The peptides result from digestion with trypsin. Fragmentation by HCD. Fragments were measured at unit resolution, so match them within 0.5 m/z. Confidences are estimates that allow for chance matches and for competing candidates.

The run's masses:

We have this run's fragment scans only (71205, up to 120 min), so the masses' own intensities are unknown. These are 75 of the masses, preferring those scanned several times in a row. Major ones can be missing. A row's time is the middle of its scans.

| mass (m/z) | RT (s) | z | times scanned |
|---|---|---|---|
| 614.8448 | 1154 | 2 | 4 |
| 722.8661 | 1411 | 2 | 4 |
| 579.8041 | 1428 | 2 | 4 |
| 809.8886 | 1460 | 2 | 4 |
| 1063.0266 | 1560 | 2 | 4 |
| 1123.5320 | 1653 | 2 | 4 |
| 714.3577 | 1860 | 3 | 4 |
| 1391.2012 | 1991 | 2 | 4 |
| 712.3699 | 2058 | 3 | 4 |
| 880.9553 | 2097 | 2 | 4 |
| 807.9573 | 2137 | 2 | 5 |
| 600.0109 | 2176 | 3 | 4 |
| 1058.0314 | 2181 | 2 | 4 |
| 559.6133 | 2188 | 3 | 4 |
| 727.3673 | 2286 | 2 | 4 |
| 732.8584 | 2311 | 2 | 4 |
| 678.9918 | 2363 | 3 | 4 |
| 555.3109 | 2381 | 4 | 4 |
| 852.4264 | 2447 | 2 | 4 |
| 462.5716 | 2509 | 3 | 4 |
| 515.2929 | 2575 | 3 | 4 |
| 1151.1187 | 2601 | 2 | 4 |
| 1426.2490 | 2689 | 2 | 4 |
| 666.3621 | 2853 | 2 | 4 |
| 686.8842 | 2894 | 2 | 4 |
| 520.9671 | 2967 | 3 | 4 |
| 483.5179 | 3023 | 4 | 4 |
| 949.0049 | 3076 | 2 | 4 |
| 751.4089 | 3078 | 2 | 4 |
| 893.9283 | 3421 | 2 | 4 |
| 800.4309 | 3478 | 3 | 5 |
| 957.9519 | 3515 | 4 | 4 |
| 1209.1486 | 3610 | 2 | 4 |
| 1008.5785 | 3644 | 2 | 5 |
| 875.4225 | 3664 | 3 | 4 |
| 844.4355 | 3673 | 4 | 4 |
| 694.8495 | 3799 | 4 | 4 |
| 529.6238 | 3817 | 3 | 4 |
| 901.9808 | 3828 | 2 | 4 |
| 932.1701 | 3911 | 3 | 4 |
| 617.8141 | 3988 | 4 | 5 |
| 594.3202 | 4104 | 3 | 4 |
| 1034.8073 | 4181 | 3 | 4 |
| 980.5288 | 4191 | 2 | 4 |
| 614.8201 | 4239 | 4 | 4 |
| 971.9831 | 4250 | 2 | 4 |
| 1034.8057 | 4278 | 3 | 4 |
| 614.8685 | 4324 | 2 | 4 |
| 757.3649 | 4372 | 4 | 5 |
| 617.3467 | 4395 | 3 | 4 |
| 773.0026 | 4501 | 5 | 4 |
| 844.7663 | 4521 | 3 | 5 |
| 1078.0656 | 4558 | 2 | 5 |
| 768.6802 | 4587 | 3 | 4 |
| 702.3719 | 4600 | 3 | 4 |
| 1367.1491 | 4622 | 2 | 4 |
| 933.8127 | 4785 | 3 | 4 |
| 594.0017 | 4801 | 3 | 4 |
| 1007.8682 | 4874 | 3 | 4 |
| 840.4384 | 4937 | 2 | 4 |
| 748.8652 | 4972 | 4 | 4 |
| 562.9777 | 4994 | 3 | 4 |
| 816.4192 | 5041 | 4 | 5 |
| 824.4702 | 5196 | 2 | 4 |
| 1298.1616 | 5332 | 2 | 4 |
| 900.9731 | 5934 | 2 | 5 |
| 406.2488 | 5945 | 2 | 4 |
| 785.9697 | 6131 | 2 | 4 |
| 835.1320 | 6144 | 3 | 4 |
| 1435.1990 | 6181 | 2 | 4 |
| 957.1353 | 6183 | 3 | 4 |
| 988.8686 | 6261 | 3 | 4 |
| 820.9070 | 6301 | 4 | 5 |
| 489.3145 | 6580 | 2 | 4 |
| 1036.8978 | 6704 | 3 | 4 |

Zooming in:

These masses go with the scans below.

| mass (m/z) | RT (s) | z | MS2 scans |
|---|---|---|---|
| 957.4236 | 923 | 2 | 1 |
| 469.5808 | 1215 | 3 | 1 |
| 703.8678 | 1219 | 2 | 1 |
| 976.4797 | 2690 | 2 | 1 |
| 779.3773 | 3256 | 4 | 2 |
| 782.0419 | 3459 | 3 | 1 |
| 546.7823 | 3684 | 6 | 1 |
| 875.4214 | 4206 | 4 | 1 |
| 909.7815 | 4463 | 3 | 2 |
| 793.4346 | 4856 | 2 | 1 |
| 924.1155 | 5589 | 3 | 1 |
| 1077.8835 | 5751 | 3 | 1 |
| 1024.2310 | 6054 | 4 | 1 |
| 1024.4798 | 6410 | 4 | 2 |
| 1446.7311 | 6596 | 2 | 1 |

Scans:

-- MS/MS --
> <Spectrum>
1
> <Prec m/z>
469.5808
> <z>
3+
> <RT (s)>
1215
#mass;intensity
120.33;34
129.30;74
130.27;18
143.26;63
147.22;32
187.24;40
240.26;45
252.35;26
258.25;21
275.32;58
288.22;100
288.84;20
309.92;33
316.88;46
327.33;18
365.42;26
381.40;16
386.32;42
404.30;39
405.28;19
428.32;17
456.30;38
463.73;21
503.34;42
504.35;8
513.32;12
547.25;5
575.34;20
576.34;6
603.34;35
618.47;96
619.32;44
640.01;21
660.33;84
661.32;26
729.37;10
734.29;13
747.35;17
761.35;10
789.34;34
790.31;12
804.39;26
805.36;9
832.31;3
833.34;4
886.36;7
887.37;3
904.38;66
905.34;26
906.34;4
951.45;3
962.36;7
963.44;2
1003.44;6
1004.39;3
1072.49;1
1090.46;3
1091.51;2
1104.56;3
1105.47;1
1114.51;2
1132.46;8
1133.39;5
Proposed peptides:
- GIREFGEDVEKK (99%)
Annotation:
143.26,a2
147.22,y1
252.35,y4^2+
258.25,y2-NH3
275.32,y2
309.92,y5^2+
327.33,b3
365.42,y6-H2O^2+
404.30,y3
428.32,a4
456.30,b4
463.73,parent-H2O^3+
503.34,y4
504.35,y4 M+1
575.34,a5
603.34,b5
618.47,y5
619.32,y5 M+1
660.33,b6
661.32,b6 M+1
729.37,y6-H2O
747.35,y6
789.34,b7
790.31,b7 M+1
804.39,y7
805.36,y7 M+1
886.36,b8-H2O
904.38,b8
905.34,b8 M+1
951.45,y8
1003.44,b9
1004.39,b9 M+1
1104.56,a10
1114.51,b10-H2O
1132.46,b10
1133.39,b10 M+1

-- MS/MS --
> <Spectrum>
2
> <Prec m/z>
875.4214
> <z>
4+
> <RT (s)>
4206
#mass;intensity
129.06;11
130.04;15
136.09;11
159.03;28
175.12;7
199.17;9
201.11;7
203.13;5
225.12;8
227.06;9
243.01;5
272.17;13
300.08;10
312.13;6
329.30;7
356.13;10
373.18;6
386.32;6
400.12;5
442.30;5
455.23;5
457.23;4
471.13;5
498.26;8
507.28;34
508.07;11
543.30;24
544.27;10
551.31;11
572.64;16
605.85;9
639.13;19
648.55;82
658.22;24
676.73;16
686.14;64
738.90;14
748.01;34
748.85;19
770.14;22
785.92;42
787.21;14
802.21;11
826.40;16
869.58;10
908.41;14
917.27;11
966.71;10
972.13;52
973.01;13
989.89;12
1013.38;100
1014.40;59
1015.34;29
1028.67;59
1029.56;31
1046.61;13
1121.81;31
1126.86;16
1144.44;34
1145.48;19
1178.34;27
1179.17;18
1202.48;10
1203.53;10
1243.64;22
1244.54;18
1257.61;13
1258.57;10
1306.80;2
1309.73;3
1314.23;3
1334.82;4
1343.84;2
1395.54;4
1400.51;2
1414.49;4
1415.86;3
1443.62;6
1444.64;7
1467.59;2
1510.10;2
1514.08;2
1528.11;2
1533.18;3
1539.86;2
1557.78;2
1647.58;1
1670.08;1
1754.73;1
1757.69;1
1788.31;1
Proposed peptides:
- HSEYNPSSTERLHLYQIWIMPEEN[Deamidated]GITPR (95%)
Annotation:
136.09,imm(Y)
159.03,imm(W)
175.12,y1
225.12,b2
272.17,y2
356.13,y3-NH3
373.18,y3
507.28,y9^2+
543.30,y5
544.27,y5 M+1
551.31,b14^3+
572.64,y10^2+
605.85,b15^3+
648.55,b16^3+
658.22,y6
686.14,b17^3+
748.01,b18^3+
785.92,b19^3+
787.21,y7
826.40,b14^2+
908.41,b15^2+
972.13,b16^2+
1013.38,y9
1014.40,y9 M+1
1028.67,b17^2+
1121.81,b18^2+
1144.44,y10
1145.48,y10 M+1
1178.34,b19^2+
1243.64,b20^2+
1257.61,y11
1258.57,y11 M+1
1443.62,y12
1444.64,y12 M+1

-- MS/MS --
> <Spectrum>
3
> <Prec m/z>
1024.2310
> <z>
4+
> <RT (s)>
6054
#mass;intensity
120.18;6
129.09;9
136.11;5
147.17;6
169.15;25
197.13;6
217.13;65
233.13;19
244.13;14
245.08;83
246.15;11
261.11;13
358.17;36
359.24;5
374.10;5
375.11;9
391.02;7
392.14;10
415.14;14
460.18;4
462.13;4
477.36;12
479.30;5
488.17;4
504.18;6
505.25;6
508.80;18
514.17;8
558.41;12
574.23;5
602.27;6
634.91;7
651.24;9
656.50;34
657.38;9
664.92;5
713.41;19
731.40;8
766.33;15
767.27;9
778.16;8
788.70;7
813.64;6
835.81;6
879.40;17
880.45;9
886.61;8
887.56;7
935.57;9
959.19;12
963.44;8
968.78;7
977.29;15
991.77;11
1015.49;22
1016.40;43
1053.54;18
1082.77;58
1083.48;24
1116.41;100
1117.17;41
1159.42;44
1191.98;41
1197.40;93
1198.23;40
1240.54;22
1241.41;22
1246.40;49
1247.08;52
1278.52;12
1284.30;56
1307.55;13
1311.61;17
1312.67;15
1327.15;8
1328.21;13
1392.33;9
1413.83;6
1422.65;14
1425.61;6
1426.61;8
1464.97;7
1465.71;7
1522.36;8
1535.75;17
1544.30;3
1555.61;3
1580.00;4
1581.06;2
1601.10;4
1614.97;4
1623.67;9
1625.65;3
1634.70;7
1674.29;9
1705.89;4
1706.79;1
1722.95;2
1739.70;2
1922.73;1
Proposed peptides:
- IMLFNETSDDFEFNADRYLFAENPVVHLDTATSGSK (98%)
Annotation:
120.18,imm(F)
129.09,y1-H2O
136.11,imm(Y)
147.17,y1
217.13,a2
245.08,b2
358.17,b3
359.24,b3 M+1
462.13,y5-NH3
479.30,y5
508.80,y10^2+
558.41,y11^2+
602.27,b5-NH3
651.24,y7
656.50,y13^2+
713.41,y14^2+
731.40,b6-NH3
766.33,y8
767.27,y8 M+1
778.16,y15^2+
813.64,y16^2+
835.81,y23^3+
879.40,y9
880.45,y9 M+1
1015.49,y27^3+
1016.40,y10
1053.54,y28^3+
1082.77,y29^3+
1116.41,y30^3+
1159.42,y31^3+
1197.40,y32^3+
1246.40,y33^3+
1284.30,y34^3+
1311.61,y13
1312.67,y13 M+1
1327.15,y24^2+
1392.33,b23^2+
1464.97,y26^2+
1522.36,y27^2+
1580.00,y28^2+
1623.67,y29^2+
1625.65,y16

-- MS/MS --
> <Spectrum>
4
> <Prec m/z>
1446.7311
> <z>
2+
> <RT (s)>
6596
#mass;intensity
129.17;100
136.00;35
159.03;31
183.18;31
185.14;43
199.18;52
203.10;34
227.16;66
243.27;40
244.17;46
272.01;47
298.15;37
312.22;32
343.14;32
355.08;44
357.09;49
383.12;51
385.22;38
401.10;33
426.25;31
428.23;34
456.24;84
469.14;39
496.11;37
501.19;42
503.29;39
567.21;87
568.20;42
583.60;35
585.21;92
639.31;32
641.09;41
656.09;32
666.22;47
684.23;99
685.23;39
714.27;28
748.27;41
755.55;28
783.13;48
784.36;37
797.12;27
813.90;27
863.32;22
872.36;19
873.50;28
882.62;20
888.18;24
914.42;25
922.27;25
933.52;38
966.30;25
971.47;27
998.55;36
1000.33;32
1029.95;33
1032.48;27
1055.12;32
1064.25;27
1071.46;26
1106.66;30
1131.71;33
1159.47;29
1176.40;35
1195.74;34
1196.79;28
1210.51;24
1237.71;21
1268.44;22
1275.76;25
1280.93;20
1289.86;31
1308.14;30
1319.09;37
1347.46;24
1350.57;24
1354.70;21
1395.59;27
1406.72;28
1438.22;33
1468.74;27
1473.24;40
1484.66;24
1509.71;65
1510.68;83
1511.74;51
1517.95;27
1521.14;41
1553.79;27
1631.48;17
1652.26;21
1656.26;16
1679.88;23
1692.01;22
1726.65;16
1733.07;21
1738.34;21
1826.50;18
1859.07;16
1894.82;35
Proposed peptides:
- EVGDLAVVNTPAGEASWYVNAIEYVKP with an M+1 precursor (99%)
Annotation:
136.00,imm(Y)
159.03,imm(W)
244.17,y2
343.14,y3
383.12,b4-H2O
401.10,b4
496.11,b5-H2O
567.21,b6-H2O
568.20,b6-H2O M+1
585.21,b6
666.22,b7-H2O
684.23,b7
685.23,b7 M+1
748.27,y6
783.13,b8
863.32,y15^2+
933.52,y8
998.55,b10
1032.48,y9
1055.12,y19^2+
1195.74,y10
1196.79,y10 M+1
1395.59,a15
1406.72,b15-NH3
1468.74,y12
1510.68,b16
1511.74,b16 M+1

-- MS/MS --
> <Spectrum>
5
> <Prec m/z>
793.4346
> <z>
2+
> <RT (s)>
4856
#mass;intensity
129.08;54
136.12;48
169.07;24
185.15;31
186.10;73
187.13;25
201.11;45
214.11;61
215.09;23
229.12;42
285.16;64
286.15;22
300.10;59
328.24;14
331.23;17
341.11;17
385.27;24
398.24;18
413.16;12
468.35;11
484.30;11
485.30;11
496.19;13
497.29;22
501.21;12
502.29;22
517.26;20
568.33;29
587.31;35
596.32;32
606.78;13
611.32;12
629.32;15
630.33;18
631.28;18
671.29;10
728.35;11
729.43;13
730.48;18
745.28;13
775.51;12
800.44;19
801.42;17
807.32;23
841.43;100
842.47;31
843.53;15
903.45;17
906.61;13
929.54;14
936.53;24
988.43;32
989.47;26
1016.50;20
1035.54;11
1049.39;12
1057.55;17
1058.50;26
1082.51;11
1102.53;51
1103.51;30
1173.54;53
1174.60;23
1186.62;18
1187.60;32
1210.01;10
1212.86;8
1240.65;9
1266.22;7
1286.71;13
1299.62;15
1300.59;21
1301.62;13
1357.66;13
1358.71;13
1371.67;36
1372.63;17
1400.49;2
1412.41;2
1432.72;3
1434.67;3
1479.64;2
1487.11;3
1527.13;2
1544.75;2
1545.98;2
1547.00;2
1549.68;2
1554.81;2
Proposed peptides:
- VEALANFPIERDLV (99%)
Annotation:
201.11,a2
229.12,b2
300.10,b3
328.24,y3-H2O
385.27,a4
413.16,b4
484.30,b5
502.29,y4
587.31,y10^2+
631.28,y5
728.35,b7-NH3
745.28,b7
841.43,y7
988.43,y8
989.47,y8 M+1
1102.53,y9
1103.51,y9 M+1
1173.54,y10
1174.60,y10 M+1
1240.65,b11
1286.71,y11
1357.66,y12
1358.71,y12 M+1

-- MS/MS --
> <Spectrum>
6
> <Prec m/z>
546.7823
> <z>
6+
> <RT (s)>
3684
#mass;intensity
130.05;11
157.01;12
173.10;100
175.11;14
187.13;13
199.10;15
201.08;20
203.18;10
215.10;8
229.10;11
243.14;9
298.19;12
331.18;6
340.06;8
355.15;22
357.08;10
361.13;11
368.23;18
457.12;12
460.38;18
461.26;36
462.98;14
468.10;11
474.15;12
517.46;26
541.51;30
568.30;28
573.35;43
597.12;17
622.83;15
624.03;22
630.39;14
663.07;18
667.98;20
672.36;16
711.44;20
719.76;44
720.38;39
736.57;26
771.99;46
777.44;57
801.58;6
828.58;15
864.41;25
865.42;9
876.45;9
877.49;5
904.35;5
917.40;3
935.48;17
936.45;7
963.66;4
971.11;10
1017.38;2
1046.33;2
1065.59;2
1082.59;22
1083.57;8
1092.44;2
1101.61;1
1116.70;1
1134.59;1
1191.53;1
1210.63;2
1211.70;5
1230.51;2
Proposed peptides:
- LEALHERHEEVQALLGDAQTIADQERFR with an M+1 precursor (90%)
Annotation:
157.01,y1-H2O
175.11,y1
215.10,a2
243.14,b2
368.23,y5^2+
461.26,y7^2+ or y3-NH3
568.30,y9^2+
622.83,b10^2+
667.98,y11^2+
672.36,b11^2+
736.57,b12^2+
771.99,b13^2+
801.58,y14-H2O^2+
828.58,b14^2+
971.11,b17^2+
1017.38,y8-NH3

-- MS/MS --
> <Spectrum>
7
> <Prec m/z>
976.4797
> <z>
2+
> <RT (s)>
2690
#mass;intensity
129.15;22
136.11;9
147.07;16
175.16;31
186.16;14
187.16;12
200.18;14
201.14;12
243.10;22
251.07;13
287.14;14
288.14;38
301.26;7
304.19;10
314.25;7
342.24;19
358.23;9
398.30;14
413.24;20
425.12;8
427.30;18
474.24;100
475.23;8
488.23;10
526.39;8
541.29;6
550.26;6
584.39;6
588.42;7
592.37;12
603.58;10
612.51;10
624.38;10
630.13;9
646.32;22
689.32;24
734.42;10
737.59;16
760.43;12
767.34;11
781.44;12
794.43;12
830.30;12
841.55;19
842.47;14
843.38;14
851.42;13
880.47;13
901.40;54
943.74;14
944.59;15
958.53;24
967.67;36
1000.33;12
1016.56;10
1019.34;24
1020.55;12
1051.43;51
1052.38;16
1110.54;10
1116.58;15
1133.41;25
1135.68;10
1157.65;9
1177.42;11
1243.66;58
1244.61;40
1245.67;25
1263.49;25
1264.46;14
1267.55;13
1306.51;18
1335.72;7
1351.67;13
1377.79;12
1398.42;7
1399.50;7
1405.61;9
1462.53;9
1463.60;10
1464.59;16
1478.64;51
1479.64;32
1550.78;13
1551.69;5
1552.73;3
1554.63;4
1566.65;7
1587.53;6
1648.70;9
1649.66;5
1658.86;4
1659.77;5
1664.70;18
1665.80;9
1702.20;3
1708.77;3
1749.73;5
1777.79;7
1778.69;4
Proposed peptides:
- FRALSNPDLYEGDGELR (99%)
Annotation:
136.11,imm(Y)
175.16,y1
287.14,b2-NH3
288.14,y2
304.19,b2
358.23,b3-NH3
474.24,y4
475.23,y4 M+1
488.23,b4
526.39,y9^2+
646.32,y6
689.32,b6
901.40,b8
967.67,parent-H2O^2+
1051.43,y9
1052.38,y9 M+1
1177.42,b10
1263.49,y11
1264.46,y11 M+1
1306.51,b11
1335.72,a12
1464.59,y13
1478.64,b13
1479.64,b13 M+1
1648.70,y15
1649.66,y15 M+1
1664.70,b15
1665.80,b15 M+1
1749.73,a16
1777.79,b16
1778.69,b16 M+1

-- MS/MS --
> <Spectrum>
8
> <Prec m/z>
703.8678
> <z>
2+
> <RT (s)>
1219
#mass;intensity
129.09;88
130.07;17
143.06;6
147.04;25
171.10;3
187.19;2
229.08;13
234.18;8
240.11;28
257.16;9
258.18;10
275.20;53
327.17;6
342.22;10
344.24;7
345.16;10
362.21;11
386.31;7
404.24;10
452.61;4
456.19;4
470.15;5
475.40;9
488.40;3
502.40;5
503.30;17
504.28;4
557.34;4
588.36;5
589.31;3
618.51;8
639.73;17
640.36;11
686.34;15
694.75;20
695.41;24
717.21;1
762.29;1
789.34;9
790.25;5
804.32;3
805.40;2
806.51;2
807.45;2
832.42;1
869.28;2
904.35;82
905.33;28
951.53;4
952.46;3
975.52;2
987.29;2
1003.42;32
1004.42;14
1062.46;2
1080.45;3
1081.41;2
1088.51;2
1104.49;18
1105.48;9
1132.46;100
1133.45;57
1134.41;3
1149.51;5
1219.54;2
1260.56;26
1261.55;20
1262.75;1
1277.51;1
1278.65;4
The same neutral mass as scan 1, at another charge and at about the same time. The peaks in common include scan 1's b9, b10, y1, y2, y3, y4, y7 and y8.
Proposed peptides:
- GIREFGEDVEKK (99%)
Annotation:
129.09,y1-H2O
143.06,a2
147.04,y1
171.10,b2
257.16,y2-H2O
258.18,y2-NH3
275.20,y2
327.17,b3
404.24,y3
452.61,b8^2+
456.19,b4
503.30,y4
504.28,y4 M+1
694.75,parent-H2O^2+
789.34,b7
790.25,b7 M+1
804.32,y7
805.40,y7 M+1
904.35,b8
905.33,b8 M+1
951.53,y8
952.46,y8 M+1
1003.42,b9
1004.42,b9 M+1
1062.46,y9-H2O
1080.45,y9
1081.41,y9 M+1
1104.49,a10
1132.46,b10
1133.45,b10 M+1
1219.54,y10-NH3
1260.56,b11
1261.55,b11 M+1

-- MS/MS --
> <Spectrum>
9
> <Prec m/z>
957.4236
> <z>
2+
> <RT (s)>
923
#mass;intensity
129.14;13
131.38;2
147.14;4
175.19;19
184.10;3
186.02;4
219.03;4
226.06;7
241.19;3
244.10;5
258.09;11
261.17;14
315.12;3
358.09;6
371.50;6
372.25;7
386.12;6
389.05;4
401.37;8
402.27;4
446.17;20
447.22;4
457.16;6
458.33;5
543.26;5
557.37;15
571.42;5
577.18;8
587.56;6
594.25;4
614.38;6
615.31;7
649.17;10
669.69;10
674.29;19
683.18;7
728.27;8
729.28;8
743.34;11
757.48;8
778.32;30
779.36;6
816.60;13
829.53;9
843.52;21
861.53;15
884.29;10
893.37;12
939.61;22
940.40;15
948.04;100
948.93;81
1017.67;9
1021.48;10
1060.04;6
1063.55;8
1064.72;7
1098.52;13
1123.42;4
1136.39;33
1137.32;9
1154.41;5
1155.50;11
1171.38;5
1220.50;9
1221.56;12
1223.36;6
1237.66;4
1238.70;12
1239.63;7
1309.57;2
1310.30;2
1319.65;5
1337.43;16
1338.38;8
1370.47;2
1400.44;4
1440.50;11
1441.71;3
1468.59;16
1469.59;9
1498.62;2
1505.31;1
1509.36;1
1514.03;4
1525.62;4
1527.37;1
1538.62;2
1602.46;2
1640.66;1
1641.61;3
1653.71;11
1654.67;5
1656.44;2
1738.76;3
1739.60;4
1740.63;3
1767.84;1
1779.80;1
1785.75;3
Proposed peptides:
- TRGAAGTQYDDSNMGQNK (99%)
Annotation:
129.14,y1-H2O
147.14,y1
241.19,b2-NH3
244.10,y2-NH3
258.09,b2
261.17,y2
315.12,b3
358.09,a4
372.25,y3-NH3
386.12,b4
389.05,y3
446.17,y4
447.22,y4 M+1
457.16,b5
577.18,y5
615.31,b7
674.29,y6-NH3
743.34,b8
778.32,y7
779.36,y7 M+1
884.29,b17^2+
893.37,y8
948.04,parent-H2O^2+
1021.48,b10
1136.39,b11
1137.32,b11 M+1
1154.41,y10-NH3
1171.38,y10
1223.36,b12
1309.57,a13
1319.65,b13-H2O
1337.43,b13
1338.38,b13 M+1
1400.44,y12
1440.50,y13-NH3
1468.59,b14
1469.59,b14 M+1
1525.62,b15
1653.71,b16
1654.67,b16 M+1
1767.84,b17

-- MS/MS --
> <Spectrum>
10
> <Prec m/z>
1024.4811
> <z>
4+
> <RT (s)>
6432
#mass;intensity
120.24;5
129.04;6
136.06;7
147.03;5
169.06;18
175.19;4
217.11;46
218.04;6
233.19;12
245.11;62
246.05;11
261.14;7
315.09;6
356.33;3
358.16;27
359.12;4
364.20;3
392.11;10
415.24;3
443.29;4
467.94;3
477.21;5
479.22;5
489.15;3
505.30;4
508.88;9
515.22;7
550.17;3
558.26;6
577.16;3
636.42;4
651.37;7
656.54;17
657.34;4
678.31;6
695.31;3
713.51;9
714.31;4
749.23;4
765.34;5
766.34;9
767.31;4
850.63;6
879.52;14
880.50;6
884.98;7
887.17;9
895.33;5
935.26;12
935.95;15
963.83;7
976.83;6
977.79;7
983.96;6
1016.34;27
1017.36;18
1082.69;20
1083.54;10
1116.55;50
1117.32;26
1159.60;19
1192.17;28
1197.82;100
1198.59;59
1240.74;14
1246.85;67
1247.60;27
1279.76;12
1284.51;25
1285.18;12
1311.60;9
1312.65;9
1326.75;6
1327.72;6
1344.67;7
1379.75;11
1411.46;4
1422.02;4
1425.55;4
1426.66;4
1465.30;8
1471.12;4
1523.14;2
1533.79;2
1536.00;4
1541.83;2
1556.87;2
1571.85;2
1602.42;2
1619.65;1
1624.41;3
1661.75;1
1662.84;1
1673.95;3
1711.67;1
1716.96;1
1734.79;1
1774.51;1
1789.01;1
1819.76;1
Proposed peptides:
- IMLFN[Deamidated]ETSDDFEFNADRYLFAENPVVHLDTATSGSK (35%)
- IMLFNETSDDFEFN[Deamidated]ADRYLFAENPVVHLDTATSGSK (20%)
- IMLFNETSDDFEFNADRYLFAEN[Deamidated]PVVHLDTATSGSK (20%)
- IMLFNETSDDFEFNADRYLFAENPVVHLDTATSGSK with an M+1 precursor (10%)
- anything else (15%)
Annotation (best match):
120.24,imm(F)
129.04,y1-H2O
136.06,imm(Y)
147.03,y1
217.11,a2
245.11,b2
358.16,b3
359.12,b3 M+1
479.22,y5
505.30,b4
508.88,y10^2+
550.17,y6
558.26,y11^2+
651.37,y7
656.54,y13^2+
713.51,y14^2+
766.34,y8
767.31,y8 M+1
879.52,y9
880.50,y9 M+1
887.17,y17^2+
1016.34,y10
1017.36,y10 M+1
1082.69,y29^3+
1116.55,y30^3+
1159.60,y31^3+
1197.82,y32^3+
1240.74,y33-H2O^3+
1246.85,y33^3+
1284.51,y34^3+
1311.60,y13
1312.65,y13 M+1
1673.95,y30^2+

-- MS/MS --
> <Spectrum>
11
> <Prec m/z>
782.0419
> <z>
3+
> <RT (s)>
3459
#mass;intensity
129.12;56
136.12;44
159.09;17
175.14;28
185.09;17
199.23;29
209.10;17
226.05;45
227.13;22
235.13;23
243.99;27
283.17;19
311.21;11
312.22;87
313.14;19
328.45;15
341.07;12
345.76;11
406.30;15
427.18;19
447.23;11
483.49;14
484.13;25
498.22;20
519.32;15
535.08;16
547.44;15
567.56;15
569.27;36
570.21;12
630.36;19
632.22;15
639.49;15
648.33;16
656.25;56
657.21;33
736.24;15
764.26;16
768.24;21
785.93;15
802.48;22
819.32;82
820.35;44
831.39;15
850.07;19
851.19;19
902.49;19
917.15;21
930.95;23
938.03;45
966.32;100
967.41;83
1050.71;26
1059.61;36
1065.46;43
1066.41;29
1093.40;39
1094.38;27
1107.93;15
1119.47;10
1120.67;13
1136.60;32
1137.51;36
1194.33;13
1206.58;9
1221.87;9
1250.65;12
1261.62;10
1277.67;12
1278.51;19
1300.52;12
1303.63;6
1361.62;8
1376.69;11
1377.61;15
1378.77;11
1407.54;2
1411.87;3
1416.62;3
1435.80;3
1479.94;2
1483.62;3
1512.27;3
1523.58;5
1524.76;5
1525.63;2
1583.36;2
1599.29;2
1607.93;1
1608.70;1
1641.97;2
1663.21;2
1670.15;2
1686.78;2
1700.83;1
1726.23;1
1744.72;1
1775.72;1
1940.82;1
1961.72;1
Proposed peptides:
- QQEPGLTDPGARVYSSHSMGAR (90%)
Annotation:
129.12,b2^2+
136.12,imm(Y)
175.14,y1
498.22,y9^2+
736.24,b7-H2O
966.32,b9
1250.65,y11 or b12
1303.63,y12-H2O
1686.78,b16

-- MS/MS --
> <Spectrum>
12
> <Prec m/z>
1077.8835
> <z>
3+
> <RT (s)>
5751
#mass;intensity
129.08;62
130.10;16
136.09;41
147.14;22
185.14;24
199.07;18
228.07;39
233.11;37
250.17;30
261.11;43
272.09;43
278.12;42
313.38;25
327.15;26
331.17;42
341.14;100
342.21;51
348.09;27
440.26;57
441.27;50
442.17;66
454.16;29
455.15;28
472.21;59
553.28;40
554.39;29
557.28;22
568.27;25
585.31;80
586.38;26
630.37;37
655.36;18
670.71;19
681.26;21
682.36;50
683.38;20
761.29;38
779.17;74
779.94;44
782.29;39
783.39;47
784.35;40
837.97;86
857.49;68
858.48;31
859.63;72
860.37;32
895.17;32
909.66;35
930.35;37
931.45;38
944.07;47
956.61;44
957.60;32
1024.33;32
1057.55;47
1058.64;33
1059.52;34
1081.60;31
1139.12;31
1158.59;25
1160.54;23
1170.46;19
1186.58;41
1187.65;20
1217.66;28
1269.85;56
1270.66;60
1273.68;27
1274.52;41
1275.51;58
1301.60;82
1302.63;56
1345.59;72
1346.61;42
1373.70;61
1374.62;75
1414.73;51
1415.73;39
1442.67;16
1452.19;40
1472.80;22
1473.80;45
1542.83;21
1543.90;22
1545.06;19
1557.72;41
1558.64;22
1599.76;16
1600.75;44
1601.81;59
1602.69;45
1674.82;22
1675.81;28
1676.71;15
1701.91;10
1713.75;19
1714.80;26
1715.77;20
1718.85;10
Proposed peptides:
- KLDDLPKDYQEPDPYLDETVNIALDLAK (99%)
Annotation:
129.08,y1-H2O
136.09,imm(Y)
147.14,y1
331.17,y3
454.16,b4-H2O
472.21,b4
557.28,a5
568.27,b5-NH3
585.31,b5
586.38,b5 M+1
630.37,y6
682.36,b6
683.38,b6 M+1
837.97,y15^2+
857.49,y8
858.48,y8 M+1
909.66,b15^2+
944.07,y17^2+
956.61,y9
957.60,y9 M+1
1057.55,y10
1058.64,y10 M+1
1186.58,y11
1187.65,y11 M+1
1275.51,y22^2+
1301.60,y12 or b22^2+
1345.59,b11
1346.61,b11 M+1
1414.73,y13
1415.73,y13 M+1
1442.67,b12
1557.72,b13
1558.64,b13 M+1
1674.82,y15
1675.81,y15 M+1

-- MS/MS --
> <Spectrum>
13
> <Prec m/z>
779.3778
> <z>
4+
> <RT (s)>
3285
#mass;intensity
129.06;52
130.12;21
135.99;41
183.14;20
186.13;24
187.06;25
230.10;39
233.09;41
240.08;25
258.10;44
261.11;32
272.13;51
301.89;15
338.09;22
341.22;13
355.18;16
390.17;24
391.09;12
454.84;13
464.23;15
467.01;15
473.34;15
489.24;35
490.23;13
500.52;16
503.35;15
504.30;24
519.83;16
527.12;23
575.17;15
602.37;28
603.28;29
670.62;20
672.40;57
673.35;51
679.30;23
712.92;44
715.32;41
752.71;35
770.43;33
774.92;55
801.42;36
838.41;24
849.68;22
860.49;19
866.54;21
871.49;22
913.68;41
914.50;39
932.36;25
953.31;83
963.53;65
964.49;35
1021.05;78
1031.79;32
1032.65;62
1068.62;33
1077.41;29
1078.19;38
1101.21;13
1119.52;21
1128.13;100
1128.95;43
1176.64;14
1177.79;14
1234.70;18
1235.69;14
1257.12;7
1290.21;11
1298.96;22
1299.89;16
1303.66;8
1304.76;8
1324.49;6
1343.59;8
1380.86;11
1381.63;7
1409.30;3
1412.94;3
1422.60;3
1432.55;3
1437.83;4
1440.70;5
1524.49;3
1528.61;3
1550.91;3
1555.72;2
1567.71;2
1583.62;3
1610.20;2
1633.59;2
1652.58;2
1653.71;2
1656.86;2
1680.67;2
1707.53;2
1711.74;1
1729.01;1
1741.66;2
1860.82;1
Proposed peptides:
- QEPYENVTLDVEEQHQGSVMQALGERK (99%)
Annotation:
129.06,y1-H2O
135.99,imm(Y)
230.10,a2
240.08,b2-H2O
258.10,b2
301.89,y5^2+
338.09,b3-NH3
355.18,b3
467.01,y8^2+
489.24,y4
490.23,y4 M+1
602.37,y5
752.71,y20^3+
774.92,parent-H2O^4+
801.42,y7
849.68,y15^2+
860.49,b7
866.54,y23^3+
913.68,y16^2+
932.36,y8
953.31,y25^3+
963.53,y17^2+
1021.05,y18^2+
1031.79,y9
1077.41,y19^2+
1119.52,y20-NH3^2+ or y20-H2O^2+
1128.13,y20^2+
1177.79,y21^2+
1234.70,y22^2+
1257.12,b22^2+
1290.21,y23-H2O^2+
1298.96,y23^2+
1303.66,y12
1304.76,y12 M+1
1380.86,y24^2+
1422.60,y13-H2O
1440.70,y13
1528.61,b13-H2O

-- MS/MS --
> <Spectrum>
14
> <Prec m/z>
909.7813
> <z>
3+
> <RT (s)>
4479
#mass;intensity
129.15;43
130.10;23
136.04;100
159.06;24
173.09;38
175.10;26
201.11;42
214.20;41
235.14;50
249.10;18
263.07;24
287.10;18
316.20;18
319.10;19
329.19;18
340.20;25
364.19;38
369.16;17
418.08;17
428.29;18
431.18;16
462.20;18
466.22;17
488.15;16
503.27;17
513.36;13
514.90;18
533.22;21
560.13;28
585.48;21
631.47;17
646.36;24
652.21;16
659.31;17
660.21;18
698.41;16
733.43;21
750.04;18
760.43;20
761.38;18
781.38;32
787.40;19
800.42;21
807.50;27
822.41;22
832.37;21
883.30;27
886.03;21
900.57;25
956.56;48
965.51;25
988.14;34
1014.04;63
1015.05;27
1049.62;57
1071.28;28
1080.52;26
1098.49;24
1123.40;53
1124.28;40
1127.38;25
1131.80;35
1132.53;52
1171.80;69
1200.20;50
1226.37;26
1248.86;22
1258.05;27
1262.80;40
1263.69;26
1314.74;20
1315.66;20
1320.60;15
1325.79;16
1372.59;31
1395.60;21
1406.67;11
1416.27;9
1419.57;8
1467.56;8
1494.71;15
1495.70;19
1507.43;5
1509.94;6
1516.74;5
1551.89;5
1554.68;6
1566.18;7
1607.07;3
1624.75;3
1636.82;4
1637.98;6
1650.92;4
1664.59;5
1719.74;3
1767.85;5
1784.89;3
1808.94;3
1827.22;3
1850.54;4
Proposed peptides:
- VNDGPFADFNGVVEEVDYEKSRLK (99%)
Annotation:
129.15,y1-H2O
136.04,imm(Y)
214.20,b2
329.19,b3
369.16,b4-NH3
462.20,y7^2+
466.22,b5-NH3
503.27,y4
631.47,y5
698.41,y11^2+
760.43,y6
781.38,y20^3+
800.42,y21^3+
883.30,y15^2+
956.56,y16^2+
1014.04,y17^2+
1049.62,y18^2+
1123.40,y19^2+
1171.80,y20^2+
1200.20,y21^2+
1258.05,y22^2+
1314.74,y23^2+
1395.60,y11
1494.71,y12
1650.92,y14

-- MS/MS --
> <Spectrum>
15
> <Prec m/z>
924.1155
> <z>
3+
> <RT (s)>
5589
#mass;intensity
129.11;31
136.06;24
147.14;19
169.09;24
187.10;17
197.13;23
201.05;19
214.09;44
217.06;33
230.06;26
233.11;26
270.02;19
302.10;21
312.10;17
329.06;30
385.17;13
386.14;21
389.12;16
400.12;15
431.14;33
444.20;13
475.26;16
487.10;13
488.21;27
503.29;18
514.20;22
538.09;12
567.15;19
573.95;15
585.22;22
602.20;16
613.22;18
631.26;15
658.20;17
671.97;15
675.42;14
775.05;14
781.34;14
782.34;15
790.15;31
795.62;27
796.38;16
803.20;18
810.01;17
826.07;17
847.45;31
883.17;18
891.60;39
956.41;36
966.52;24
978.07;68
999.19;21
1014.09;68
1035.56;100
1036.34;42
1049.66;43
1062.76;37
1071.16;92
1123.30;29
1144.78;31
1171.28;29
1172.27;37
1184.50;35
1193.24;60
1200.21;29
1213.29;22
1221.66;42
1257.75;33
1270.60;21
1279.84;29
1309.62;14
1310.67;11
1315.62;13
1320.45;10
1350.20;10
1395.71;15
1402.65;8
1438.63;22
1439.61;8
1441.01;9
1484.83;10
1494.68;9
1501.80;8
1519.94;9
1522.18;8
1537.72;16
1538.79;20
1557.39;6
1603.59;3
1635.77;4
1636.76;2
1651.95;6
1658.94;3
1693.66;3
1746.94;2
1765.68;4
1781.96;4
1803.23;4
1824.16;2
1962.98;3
Against scan 14, the neutral mass is about 43.00 Da heavier. Shared peaks include that scan's b2, b3 and y4. Moved by the same mass, divided by the ion's charge: scan 14's y11 to 1438.63, y12 to 1537.72, y14 to 1693.66, y16^2+ to 978.07, y17^2+ to 1035.56.
Proposed peptides:
- VNDGPFADFNGVVEEVDYEK[Carbamyl]SRLK (60%)
- anything else (40%)
Annotation:
129.11,y1-H2O
136.06,imm(Y)
147.14,y1
197.13,b2-NH3
214.09,b2
312.10,b3-NH3
329.06,b3
386.14,b4
503.29,y4
602.20,a6
613.22,b6-NH3
810.01,y13-H2O^2+
847.45,y14^2+
966.52,y7
978.07,y16^2+
1035.56,y17^2+
1071.16,y18^2+
1144.78,y19^2+
1193.24,y20^2+
1221.66,y21^2+
1309.62,y10
1310.67,y10 M+1
1438.63,y11
1439.61,y11 M+1
1537.72,y12
1693.66,y14

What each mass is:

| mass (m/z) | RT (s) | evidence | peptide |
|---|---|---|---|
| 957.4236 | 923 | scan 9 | TRGAAGTQYDDSNMGQNK |
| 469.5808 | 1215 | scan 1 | GIREFGEDVEKK |
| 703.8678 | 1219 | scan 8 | GIREFGEDVEKK |
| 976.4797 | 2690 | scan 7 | FRALSNPDLYEGDGELR |
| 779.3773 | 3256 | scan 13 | QEPYENVTLDVEEQHQGSVMQALGERK |
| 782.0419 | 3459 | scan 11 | QQEPGLTDPGARVYSSHSMGAR |
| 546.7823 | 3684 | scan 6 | LEALHERHEEVQALLGDAQTIADQERFR with an M+1 precursor |
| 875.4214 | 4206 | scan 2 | HSEYNPSSTERLHLYQIWIMPEEN[Deamidated]GITPR |
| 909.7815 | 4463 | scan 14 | VNDGPFADFNGVVEEVDYEKSRLK |
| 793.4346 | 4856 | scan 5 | VEALANFPIERDLV |
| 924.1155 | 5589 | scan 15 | VNDGPFADFNGVVEEVDYEK[Carbamyl]SRLK (uncertain) |
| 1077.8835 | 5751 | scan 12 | KLDDLPKDYQEPDPYLDETVNIALDLAK |
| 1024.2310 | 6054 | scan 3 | IMLFNETSDDFEFNADRYLFAENPVVHLDTATSGSK |
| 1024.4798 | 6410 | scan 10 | IMLFN[Deamidated]ETSDDFEFNADRYLFAENPVVHLDTATSGSK (modification uncertain) |
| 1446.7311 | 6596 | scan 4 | EVGDLAVVNTPAGEASWYVNAIEYVKP with an M+1 precursor |